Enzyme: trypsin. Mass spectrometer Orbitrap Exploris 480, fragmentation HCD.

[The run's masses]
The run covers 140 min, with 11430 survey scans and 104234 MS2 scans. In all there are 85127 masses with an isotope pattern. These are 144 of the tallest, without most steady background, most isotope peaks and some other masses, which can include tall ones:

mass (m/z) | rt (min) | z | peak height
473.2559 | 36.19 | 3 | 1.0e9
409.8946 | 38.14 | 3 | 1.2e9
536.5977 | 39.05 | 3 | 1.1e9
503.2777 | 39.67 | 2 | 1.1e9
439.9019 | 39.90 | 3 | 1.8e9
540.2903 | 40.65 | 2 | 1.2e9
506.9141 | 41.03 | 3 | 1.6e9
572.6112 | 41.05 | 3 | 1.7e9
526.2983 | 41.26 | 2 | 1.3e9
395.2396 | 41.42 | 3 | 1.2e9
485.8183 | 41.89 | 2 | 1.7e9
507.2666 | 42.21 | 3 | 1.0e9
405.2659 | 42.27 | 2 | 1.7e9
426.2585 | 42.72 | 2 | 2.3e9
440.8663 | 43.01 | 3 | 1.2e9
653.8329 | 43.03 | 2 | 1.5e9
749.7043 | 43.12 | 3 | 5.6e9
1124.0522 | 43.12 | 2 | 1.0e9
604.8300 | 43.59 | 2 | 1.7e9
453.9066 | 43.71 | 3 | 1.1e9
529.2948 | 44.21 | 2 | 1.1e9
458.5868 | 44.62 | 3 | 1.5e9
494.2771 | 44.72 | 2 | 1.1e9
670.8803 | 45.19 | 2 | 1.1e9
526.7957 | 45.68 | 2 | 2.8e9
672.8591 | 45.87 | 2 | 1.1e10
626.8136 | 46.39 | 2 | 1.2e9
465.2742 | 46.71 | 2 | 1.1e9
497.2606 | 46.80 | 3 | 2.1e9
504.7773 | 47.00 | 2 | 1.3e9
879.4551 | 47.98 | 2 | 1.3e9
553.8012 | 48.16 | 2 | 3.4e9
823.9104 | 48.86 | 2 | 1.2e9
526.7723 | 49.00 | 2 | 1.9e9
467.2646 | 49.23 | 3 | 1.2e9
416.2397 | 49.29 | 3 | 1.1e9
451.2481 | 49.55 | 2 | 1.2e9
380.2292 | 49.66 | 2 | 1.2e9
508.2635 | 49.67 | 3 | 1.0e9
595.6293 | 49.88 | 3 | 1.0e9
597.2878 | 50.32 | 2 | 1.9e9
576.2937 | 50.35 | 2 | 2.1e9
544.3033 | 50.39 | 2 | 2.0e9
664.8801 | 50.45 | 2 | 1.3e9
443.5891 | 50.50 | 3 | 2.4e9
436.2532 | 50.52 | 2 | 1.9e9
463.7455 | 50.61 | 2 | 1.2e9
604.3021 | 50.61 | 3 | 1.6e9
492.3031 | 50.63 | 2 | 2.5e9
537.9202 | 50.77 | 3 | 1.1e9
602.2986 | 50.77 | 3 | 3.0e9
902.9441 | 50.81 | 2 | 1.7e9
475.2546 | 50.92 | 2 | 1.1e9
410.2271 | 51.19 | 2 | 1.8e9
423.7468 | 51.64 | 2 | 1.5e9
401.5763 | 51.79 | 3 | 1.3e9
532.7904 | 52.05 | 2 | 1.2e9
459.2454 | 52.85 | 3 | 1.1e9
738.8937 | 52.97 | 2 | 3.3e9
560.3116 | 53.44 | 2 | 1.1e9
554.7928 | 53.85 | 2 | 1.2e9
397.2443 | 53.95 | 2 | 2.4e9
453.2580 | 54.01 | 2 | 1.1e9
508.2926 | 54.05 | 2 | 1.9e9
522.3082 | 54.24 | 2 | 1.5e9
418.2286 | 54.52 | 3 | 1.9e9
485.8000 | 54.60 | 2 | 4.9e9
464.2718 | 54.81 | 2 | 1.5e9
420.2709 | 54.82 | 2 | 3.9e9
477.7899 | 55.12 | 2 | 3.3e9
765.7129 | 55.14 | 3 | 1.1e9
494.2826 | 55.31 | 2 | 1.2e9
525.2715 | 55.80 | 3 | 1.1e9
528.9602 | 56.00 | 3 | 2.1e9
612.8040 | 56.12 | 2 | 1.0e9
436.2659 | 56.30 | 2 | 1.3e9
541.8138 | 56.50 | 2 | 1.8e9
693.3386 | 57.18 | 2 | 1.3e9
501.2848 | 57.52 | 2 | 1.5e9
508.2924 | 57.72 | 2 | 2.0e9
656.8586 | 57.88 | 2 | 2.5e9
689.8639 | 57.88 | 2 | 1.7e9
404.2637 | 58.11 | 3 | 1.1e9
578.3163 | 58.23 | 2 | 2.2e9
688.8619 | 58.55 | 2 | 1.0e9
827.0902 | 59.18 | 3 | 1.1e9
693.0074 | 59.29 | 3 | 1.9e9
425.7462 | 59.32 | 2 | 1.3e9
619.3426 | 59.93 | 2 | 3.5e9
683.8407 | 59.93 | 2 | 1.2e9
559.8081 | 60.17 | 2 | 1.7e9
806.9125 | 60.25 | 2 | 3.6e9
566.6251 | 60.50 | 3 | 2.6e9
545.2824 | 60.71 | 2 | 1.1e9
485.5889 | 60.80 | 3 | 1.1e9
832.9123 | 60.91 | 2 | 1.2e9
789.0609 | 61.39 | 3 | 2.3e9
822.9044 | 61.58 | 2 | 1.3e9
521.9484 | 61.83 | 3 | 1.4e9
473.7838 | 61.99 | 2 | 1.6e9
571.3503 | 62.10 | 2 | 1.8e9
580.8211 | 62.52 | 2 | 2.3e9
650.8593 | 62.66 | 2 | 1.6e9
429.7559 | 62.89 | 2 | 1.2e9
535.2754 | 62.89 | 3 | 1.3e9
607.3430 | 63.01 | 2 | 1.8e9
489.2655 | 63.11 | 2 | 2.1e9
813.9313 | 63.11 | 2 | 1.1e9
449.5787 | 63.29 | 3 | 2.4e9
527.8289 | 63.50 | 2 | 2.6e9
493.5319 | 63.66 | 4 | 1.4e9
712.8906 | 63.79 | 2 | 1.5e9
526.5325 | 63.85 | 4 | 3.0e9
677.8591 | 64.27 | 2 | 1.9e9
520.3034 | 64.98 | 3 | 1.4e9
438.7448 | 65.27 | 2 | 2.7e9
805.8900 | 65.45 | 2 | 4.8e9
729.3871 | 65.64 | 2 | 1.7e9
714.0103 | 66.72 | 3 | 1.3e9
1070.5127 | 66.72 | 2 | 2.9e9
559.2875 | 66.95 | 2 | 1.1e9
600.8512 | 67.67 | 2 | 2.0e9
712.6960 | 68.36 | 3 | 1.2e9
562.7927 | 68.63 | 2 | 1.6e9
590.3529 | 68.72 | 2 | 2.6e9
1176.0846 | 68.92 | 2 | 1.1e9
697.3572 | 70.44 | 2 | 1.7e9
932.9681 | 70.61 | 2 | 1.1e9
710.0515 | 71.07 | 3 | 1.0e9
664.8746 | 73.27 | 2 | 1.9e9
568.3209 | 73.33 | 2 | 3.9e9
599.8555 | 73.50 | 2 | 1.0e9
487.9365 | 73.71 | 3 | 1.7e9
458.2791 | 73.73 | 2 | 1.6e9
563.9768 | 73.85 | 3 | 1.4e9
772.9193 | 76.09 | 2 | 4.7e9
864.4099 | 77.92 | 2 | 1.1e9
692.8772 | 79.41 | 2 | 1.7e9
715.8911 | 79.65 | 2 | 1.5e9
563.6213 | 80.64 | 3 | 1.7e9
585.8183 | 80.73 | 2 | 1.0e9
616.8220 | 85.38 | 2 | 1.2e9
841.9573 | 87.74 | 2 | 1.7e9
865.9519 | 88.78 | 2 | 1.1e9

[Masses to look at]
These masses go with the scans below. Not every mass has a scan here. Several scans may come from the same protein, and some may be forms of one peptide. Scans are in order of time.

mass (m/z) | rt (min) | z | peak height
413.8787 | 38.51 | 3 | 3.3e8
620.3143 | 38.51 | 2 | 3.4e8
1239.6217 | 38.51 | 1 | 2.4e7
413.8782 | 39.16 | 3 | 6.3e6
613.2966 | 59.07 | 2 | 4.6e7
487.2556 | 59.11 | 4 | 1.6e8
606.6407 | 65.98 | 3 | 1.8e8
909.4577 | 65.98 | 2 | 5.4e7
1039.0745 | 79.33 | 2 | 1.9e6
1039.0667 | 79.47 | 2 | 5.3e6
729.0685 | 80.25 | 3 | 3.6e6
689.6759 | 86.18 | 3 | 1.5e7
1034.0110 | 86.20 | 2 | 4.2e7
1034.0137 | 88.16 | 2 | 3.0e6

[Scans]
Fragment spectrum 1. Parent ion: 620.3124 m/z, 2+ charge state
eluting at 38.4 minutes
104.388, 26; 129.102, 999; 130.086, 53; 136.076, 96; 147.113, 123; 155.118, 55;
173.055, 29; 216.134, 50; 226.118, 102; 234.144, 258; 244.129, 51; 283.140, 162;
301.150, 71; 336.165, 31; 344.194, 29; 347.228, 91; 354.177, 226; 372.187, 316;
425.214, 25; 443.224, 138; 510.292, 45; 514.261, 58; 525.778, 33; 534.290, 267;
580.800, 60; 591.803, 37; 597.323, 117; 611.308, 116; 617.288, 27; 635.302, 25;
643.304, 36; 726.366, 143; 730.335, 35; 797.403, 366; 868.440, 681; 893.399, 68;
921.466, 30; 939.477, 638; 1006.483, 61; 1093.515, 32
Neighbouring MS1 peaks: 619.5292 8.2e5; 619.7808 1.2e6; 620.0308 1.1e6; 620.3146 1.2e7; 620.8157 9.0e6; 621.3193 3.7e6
First choice: GDKAAAESYLSK (prob. 0.99)
Matched peaks: {"129.102": "y_1-H2O", "868.440": "y_8", "939.477": "y_9", "797.403": "y_7", "372.187": "b_4", "534.290": "y_10^2", "234.144": "y_2", "354.177": "b_4-H2O", "283.140": "b_3-H2O", "726.366": "y_6", "443.224": "b_5", "147.113": "y_1", "597.323": "y_5", "611.308": "prec-H2O^2", "136.076": "immonium Y", "347.228": "y_3", "301.150": "b_3", "893.399": "b_9", "1006.483": "b_10", "514.261": "b_6", "130.086": "y_1-NH3", "244.129": "internal DK", "216.134": "y_2-H2O", "510.292": "y_4", "591.803": "y_11^2", "643.304": "b_7", "730.335": "b_8", "525.778": "y_10-NH3^2", "1093.515": "b_11", "921.466": "y_9-H2O", "173.055": "b_2", "344.194": "a_4", "425.214": "b_5-H2O"}

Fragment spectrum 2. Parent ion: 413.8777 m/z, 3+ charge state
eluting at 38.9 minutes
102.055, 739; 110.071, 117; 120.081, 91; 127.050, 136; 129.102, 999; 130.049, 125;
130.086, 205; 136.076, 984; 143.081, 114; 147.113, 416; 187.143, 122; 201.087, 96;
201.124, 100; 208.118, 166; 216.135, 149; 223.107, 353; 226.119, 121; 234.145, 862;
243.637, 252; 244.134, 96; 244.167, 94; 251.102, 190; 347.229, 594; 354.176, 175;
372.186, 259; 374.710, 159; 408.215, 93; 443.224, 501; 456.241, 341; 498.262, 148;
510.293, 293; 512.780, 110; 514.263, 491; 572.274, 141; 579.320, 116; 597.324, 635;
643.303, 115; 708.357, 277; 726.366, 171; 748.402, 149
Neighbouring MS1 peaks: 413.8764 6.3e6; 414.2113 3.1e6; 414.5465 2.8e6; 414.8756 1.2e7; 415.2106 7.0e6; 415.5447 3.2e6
Same neutral mass as scan 1, at another charge and at about the same time. Shared peaks include that scan's b_6, b_7, y_1, y_2, y_3, y_4, y_5 and y_6.
First choice: GDKAAAESYLSK (prob. 0.99)
Matched peaks: {"129.102": "y_1-H2O", "136.076": "immonium Y", "234.145": "y_2", "102.055": "immonium E", "597.324": "y_5", "347.229": "y_3", "443.224": "b_5", "514.263": "b_6", "147.113": "y_1", "223.107": "internal SY-CO", "510.293": "y_4", "708.357": "y_6-H2O", "372.186": "b_4", "130.086": "y_1-NH3", "251.102": "internal SY", "354.176": "b_4-H2O", "726.366": "y_6", "216.135": "y_2-H2O", "643.303": "b_7", "143.081": "internal AA", "201.124": "internal LS", "201.087": "internal AE"}

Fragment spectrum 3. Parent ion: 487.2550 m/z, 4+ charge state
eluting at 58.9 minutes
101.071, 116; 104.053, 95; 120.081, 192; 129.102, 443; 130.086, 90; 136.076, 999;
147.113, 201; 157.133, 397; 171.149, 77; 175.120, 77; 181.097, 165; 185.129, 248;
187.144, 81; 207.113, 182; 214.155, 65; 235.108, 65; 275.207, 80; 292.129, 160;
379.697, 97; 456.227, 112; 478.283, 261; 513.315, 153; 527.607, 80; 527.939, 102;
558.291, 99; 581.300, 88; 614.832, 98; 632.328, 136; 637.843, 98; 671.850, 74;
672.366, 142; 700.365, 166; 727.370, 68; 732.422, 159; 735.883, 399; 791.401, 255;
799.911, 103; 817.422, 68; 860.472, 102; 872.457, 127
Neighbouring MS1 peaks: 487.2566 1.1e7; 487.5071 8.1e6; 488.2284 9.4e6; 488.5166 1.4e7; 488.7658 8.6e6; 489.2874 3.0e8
First choice: LAYQAGNLDKAESYFKK (prob. 0.50); else LAYQAGNIDKAESYFKK (prob. 0.50)
These differ only by I and L, which have the same mass.
Matched peaks (first sequence): {"136.076": "immonium Y", "129.102": "y_1-H2O", "735.883": "y_13^2", "157.133": "a_2", "791.401": "y_14-NH3^2", "185.129": "b_2", "147.113": "y_1", "120.081": "immonium F", "207.113": "internal AY-CO", "700.365": "y_12^2", "292.129": "internal YQ", "672.366": "y_5", "872.457": "y_7", "101.071": "immonium Q", "799.911": "y_14^2", "558.291": "y_9^2", "614.832": "y_10^2", "130.086": "y_1-NH3", "275.207": "y_2", "671.850": "y_11^2", "727.370": "y_13-NH3^2", "235.108": "internal AY"}

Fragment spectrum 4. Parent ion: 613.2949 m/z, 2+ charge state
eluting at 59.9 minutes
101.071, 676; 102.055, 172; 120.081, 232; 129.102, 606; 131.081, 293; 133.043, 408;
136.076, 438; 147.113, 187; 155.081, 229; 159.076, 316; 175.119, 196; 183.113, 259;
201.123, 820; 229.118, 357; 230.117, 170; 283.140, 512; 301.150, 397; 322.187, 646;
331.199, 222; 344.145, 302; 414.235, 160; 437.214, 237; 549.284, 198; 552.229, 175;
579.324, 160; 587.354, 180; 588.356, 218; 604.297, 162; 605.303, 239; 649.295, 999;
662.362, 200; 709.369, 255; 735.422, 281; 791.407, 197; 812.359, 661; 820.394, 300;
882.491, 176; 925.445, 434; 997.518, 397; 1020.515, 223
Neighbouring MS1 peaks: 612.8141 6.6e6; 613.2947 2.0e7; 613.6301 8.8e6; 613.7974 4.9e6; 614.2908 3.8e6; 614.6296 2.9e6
First choice: ATQIYPN(+0.98)DFR (prob. 0.98)
Matched peaks: {"649.295": "y_5", "101.071": "immonium Q", "812.359": "y_6", "322.187": "y_2", "283.140": "b_3-H2O", "136.076": "immonium Y", "925.445": "y_7", "301.150": "b_3", "437.214": "y_3", "120.081": "immonium F", "155.081": "b_2-H2O", "175.119": "y_1", "604.297": "prec-H2O^2", "414.235": "b_4"}

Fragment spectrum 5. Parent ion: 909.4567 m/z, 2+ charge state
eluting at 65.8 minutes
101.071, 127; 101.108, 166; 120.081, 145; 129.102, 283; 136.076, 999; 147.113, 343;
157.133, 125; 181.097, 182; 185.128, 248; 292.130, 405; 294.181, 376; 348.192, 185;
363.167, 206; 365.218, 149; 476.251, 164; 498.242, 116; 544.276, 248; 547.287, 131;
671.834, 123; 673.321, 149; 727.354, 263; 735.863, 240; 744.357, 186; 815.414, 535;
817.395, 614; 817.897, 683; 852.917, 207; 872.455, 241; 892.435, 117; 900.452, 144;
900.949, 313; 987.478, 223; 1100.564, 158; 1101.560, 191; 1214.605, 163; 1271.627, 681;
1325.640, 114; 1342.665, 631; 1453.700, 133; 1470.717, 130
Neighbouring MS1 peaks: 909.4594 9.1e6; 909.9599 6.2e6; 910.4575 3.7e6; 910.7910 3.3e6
First choice: LAYQAGNLDKAESYFK (prob. 0.50); else LAYQAGNIDKAESYFK (prob. 0.50)
These differ only by I and L, which have the same mass.
Matched peaks (first sequence): {"136.076": "immonium Y", "817.897": "y_14^2 M+1", "1271.627": "y_11", "1342.665": "y_12", "817.395": "y_14^2", "292.130": "internal YQ", "294.181": "y_2", "147.113": "y_1", "900.949": "prec-NH3^2", "129.102": "y_1-H2O", "727.354": "y_13-NH3^2", "185.128": "b_2", "544.276": "y_4", "872.455": "y_7", "735.863": "y_13^2", "987.478": "y_8", "852.917": "y_15^2", "363.167": "internal AYQ", "1101.560": "y_9 M+1", "744.357": "y_6", "348.192": "b_3", "101.108": "immonium K", "476.251": "b_4", "1214.605": "y_10", "1100.564": "y_9", "673.321": "y_5", "120.081": "immonium F", "900.452": "prec-H2O^2", "1453.700": "y_13-NH3", "547.287": "b_5", "1470.717": "y_13", "101.071": "immonium Q", "157.133": "a_2", "671.834": "y_12^2", "1325.640": "y_12-NH3"}

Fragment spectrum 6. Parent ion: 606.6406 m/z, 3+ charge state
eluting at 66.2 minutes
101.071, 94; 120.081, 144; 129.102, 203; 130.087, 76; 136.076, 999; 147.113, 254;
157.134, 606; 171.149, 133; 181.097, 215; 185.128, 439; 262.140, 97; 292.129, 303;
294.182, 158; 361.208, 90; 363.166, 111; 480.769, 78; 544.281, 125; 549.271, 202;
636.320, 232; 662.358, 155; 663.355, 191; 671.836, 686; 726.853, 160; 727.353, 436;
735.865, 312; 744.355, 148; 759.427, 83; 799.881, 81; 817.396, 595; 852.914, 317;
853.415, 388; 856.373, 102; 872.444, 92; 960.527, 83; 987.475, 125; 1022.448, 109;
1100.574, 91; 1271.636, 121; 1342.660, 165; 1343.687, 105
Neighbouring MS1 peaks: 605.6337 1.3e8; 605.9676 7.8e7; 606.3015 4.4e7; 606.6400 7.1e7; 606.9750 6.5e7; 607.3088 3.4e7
First choice: LAYQAGNLDKAESYFK (prob. 0.50); else LAYQAGNIDKAESYFK (prob. 0.50)
These differ only by I and L, which have the same mass.
Matched peaks (first sequence): {"136.076": "immonium Y", "671.836": "y_12^2", "157.134": "a_2", "817.396": "y_14^2", "185.128": "b_2", "727.353": "y_13-NH3^2", "853.415": "y_15^2 M+1", "852.914": "y_15^2", "735.865": "y_13^2", "292.129": "internal YQ", "147.113": "y_1", "636.320": "y_11^2", "129.102": "y_1-H2O", "1342.660": "y_12", "726.853": "y_13-H2O^2", "294.182": "y_2", "744.355": "y_6", "120.081": "immonium F", "987.475": "y_8", "544.281": "y_4", "1271.636": "y_11", "363.166": "internal AYQ", "101.071": "immonium Q", "872.444": "y_7", "1100.574": "y_9", "130.087": "y_1-NH3"}

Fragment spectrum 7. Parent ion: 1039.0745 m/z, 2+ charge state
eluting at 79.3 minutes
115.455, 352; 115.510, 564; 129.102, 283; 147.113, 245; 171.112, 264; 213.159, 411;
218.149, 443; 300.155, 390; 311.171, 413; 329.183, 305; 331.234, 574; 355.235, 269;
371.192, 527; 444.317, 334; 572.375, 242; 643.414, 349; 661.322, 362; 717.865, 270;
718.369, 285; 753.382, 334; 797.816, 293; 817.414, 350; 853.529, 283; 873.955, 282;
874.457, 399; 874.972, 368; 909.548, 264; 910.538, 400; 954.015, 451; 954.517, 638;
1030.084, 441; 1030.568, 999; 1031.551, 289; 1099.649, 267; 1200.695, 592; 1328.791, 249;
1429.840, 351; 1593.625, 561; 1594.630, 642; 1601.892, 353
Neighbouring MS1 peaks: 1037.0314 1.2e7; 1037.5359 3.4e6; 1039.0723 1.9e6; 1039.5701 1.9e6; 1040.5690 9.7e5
First choice: AVSAFGDTKTNSAALAQILAK (prob. 0.90)
Matched peaks: {"954.517": "y_19^2 M+1", "1200.695": "y_12", "331.234": "y_3", "954.015": "y_19^2", "218.149": "y_2", "311.171": "b_4-H2O", "874.457": "b_18^2 M+1", "874.972": "y_17^2", "661.322": "b_14^2", "1601.892": "y_16", "1429.840": "y_14", "817.414": "b_17^2", "643.414": "y_6", "444.317": "y_4", "753.382": "b_16^2", "329.183": "b_4", "718.369": "b_15^2 M+1", "129.102": "y_1-H2O", "873.955": "b_18^2", "717.865": "b_15^2", "355.235": "internal QIL", "1099.649": "y_11", "171.112": "b_2", "1328.791": "y_13", "147.113": "y_1", "572.375": "y_5"}

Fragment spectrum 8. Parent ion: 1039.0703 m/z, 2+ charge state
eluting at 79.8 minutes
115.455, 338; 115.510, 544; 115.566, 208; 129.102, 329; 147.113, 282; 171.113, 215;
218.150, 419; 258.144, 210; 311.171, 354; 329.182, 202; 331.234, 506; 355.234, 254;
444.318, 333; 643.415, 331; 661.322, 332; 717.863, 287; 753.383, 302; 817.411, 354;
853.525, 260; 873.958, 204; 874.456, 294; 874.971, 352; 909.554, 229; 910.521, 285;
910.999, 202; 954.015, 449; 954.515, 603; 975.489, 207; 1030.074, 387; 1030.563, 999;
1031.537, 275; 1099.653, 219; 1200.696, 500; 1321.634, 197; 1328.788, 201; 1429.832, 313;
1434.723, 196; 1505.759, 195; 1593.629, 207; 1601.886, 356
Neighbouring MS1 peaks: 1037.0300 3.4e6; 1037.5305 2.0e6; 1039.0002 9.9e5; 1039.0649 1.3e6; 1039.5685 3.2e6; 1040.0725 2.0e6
Same precursor as scan 7 and at about the same time. The peaks in common include that scan's y_4, y_6, y_11, y_12, y_13, y_14, y_16 and y_19^2.
First choice: AVSAFGDTKTNSAALAQILAK (prob. 0.99)
Matched peaks: {"1030.563": "prec-NH3^2", "954.515": "y_19^2 M+1", "331.234": "y_3", "1200.696": "y_12", "954.015": "y_19^2", "218.150": "y_2", "1601.886": "y_16", "311.171": "b_4-H2O", "817.411": "b_17^2", "444.318": "y_4", "661.322": "b_14^2", "643.415": "y_6", "129.102": "y_1-H2O", "1429.832": "y_14", "753.383": "b_16^2", "874.456": "b_18^2 M+1", "717.863": "b_15^2", "147.113": "y_1", "355.234": "internal QIL", "1099.653": "y_11", "171.113": "b_2", "258.144": "b_3", "873.958": "b_18^2", "329.182": "b_4", "1328.788": "y_13", "1321.634": "b_14", "1434.723": "b_15", "1505.759": "b_16"}

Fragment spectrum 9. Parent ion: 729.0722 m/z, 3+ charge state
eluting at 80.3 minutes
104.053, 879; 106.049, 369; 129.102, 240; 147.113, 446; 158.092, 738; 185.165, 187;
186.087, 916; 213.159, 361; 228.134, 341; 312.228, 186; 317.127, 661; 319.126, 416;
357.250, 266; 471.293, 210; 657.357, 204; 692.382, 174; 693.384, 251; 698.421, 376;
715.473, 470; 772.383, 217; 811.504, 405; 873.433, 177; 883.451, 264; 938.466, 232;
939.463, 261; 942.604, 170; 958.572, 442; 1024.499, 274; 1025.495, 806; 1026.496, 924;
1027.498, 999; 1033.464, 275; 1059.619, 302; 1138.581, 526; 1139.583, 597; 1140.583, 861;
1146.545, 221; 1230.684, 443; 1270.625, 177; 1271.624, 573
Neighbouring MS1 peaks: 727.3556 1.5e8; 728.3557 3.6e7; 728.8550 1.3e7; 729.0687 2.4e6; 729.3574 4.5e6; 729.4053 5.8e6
First choice: AASIKDAPEVNM(+15.99)NLGLIALTK (prob. 0.90)
Matched peaks: {"104.053": "immonium M", "715.473": "y_7", "147.113": "y_1", "883.451": "b_9", "129.102": "y_1-H2O", "471.293": "b_5", "657.357": "b_7", "942.604": "y_9"}
Probable second peptide in the scan: INGNTFININPIK [z=2] - b_2 228.134, y_3 357.250, y_6 698.421, y_7 811.504, y_8 958.572, y_9 1059.619, y_11 1230.684

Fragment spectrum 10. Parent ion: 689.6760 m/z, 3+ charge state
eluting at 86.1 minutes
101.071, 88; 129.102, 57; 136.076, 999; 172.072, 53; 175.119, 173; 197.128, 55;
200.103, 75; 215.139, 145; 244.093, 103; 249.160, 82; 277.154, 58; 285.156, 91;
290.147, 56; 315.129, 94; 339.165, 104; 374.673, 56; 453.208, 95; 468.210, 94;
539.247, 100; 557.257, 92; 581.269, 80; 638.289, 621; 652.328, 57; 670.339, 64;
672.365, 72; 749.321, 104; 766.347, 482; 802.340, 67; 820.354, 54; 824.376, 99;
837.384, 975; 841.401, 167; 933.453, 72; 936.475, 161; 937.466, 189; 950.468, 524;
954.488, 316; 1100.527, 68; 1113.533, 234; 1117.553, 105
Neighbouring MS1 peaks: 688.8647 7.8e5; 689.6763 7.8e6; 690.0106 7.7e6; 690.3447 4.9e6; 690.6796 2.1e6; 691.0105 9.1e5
First choice: ELNEALGNLYIAQGQYDR (prob. 0.99)
Matched peaks: {"136.076": "immonium Y", "837.384": "y_7", "638.289": "y_5", "950.468": "y_8", "766.347": "y_6", "954.488": "b_9", "1113.533": "y_9", "937.466": "b_9-NH3", "175.119": "y_1", "841.401": "b_8", "936.475": "b_9-H2O", "215.139": "a_2", "1117.553": "b_10", "339.165": "b_3-H2O", "749.321": "y_6-NH3", "244.093": "internal NE", "539.247": "b_5-H2O", "824.376": "b_8-NH3", "453.208": "y_3", "468.210": "b_4-H2O", "315.129": "internal NEA", "557.257": "b_5", "285.156": "internal LGN", "101.071": "immonium Q", "249.160": "internal LY-CO", "581.269": "y_4", "200.103": "internal AQ", "1100.527": "b_10-NH3", "670.339": "b_6", "277.154": "internal LY", "652.328": "b_6-H2O", "374.673": "y_6-H2O^2", "290.147": "y_2", "820.354": "y_7-NH3", "172.072": "internal GN"}

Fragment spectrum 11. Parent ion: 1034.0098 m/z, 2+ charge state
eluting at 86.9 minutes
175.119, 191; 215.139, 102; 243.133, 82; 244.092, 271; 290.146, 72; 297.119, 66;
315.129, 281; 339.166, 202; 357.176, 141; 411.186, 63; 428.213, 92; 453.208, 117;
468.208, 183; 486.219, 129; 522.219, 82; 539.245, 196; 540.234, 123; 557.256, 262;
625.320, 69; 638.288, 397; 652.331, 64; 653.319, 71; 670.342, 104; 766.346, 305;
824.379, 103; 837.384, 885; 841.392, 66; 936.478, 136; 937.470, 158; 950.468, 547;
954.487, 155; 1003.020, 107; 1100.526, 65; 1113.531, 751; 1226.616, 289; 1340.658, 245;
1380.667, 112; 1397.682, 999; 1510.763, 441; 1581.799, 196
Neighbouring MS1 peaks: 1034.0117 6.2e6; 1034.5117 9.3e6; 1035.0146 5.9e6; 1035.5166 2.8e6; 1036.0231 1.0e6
The same neutral mass as scan 10, in a different charge state. Shared peaks include scan 10's y_1, y_2, y_3, y_5, y_6, y_7, y_8 and y_9.
First choice: ELNEALGNLYIAQGQYDR (prob. 0.99)
Matched peaks: {"1397.682": "y_12", "837.384": "y_7", "1113.531": "y_9", "950.468": "y_8", "1510.763": "y_13", "638.288": "y_5", "766.346": "y_6", "1226.616": "y_10", "315.129": "internal NEA", "244.092": "internal NE", "557.256": "b_5", "1340.658": "y_11", "339.166": "b_3-H2O", "1581.799": "y_14", "539.245": "b_5-H2O", "175.119": "y_1", "468.208": "b_4-H2O", "954.487": "b_9", "357.176": "b_3", "936.478": "b_9-H2O", "486.219": "b_4", "540.234": "b_5-NH3", "453.208": "y_3", "670.342": "b_6", "824.379": "b_8-NH3", "215.139": "a_2", "428.213": "internal LNEA", "243.133": "b_2", "290.146": "y_2", "653.319": "b_6-NH3", "297.119": "internal NEA-H2O", "1100.526": "b_10-NH3", "652.331": "b_6-H2O"}

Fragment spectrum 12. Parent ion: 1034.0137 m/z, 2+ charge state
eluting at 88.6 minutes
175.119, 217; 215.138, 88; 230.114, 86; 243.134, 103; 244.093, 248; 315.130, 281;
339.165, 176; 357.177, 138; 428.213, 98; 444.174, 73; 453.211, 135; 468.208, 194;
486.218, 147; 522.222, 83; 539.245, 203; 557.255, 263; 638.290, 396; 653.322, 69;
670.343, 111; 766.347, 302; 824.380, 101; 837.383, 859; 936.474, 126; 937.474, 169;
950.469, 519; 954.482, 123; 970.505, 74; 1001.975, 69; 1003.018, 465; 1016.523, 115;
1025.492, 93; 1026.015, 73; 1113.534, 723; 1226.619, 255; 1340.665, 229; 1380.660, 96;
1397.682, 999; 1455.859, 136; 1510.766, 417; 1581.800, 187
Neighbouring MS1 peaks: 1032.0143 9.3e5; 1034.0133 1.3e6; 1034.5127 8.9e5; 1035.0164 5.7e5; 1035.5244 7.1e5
The same neutral mass as scan 10, at another charge, but 3 min later. The peaks in common include that scan's b_9, y_1, y_3, y_5, y_6, y_7, y_8 and y_9.
First choice: ELNEALGNLYIAQGQYDR (prob. 0.99)
Matched peaks: {"1397.682": "y_12", "837.383": "y_7", "1113.534": "y_9", "950.469": "y_8", "1510.766": "y_13", "638.290": "y_5", "766.347": "y_6", "315.130": "internal NEA", "557.255": "b_5", "1226.619": "y_10", "244.093": "internal NE", "1340.665": "y_11", "175.119": "y_1", "539.245": "b_5-H2O", "468.208": "b_4-H2O", "1581.800": "y_14", "339.165": "b_3-H2O", "486.218": "b_4", "357.177": "b_3", "453.211": "y_3", "936.474": "b_9-H2O", "954.482": "b_9", "670.343": "b_6", "243.134": "b_2", "824.380": "b_8-NH3", "428.213": "internal LNEA", "1380.660": "y_12-NH3", "1025.492": "prec-NH3^2", "215.138": "a_2"}

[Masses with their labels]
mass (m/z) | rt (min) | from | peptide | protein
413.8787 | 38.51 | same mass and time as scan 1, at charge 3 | GDKAAAESYLSK | Tetratricopeptide repeat protein (A0A412P5Y6)
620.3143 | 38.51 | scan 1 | GDKAAAESYLSK | Tetratricopeptide repeat protein (A0A412P5Y6)
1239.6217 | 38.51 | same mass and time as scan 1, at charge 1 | GDKAAAESYLSK | Tetratricopeptide repeat protein (A0A412P5Y6)
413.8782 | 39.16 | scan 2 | GDKAAAESYLSK | Tetratricopeptide repeat protein (A0A412P5Y6)
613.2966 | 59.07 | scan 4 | ATQIYPN(+0.98)DFR | Tetratricopeptide repeat protein (A0A412P5Y6)
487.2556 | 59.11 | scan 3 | LAYQAGNLDKAESYFKK (I or L uncertain) | Tetratricopeptide repeat protein (A0A412P5Y6)
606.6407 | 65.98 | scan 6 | LAYQAGNLDKAESYFK (I or L uncertain) | Tetratricopeptide repeat protein (A0A412P5Y6)
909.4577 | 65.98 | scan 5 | LAYQAGNLDKAESYFK (I or L uncertain) | Tetratricopeptide repeat protein (A0A412P5Y6)
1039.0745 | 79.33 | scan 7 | AVSAFGDTKTNSAALAQILAK | Tetratricopeptide repeat protein (A0A412P5Y6)
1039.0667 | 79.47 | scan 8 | AVSAFGDTKTNSAALAQILAK | Tetratricopeptide repeat protein (A0A412P5Y6)
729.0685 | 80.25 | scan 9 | AASIKDAPEVNM(+15.99)NLGLIALTK | Tetratricopeptide repeat protein (A0A412P5Y6)
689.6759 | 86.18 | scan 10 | ELNEALGNLYIAQGQYDR | Tetratricopeptide repeat protein (A0A412P5Y6)
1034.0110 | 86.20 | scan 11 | ELNEALGNLYIAQGQYDR | Tetratricopeptide repeat protein (A0A412P5Y6)
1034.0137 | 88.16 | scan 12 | ELNEALGNLYIAQGQYDR | Tetratricopeptide repeat protein (A0A412P5Y6)

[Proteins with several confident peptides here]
- Scans 1, 2, 3, 4, 5, 6, 7, 8, 9, 10, 11 and 12: 7 peptides of Tetratricopeptide repeat protein (DWX27_16610, A0A412P5Y6, Bacteroides intestinalis). These scans cover residues 379-388, 396-445 and 451-489 of its 563 residues.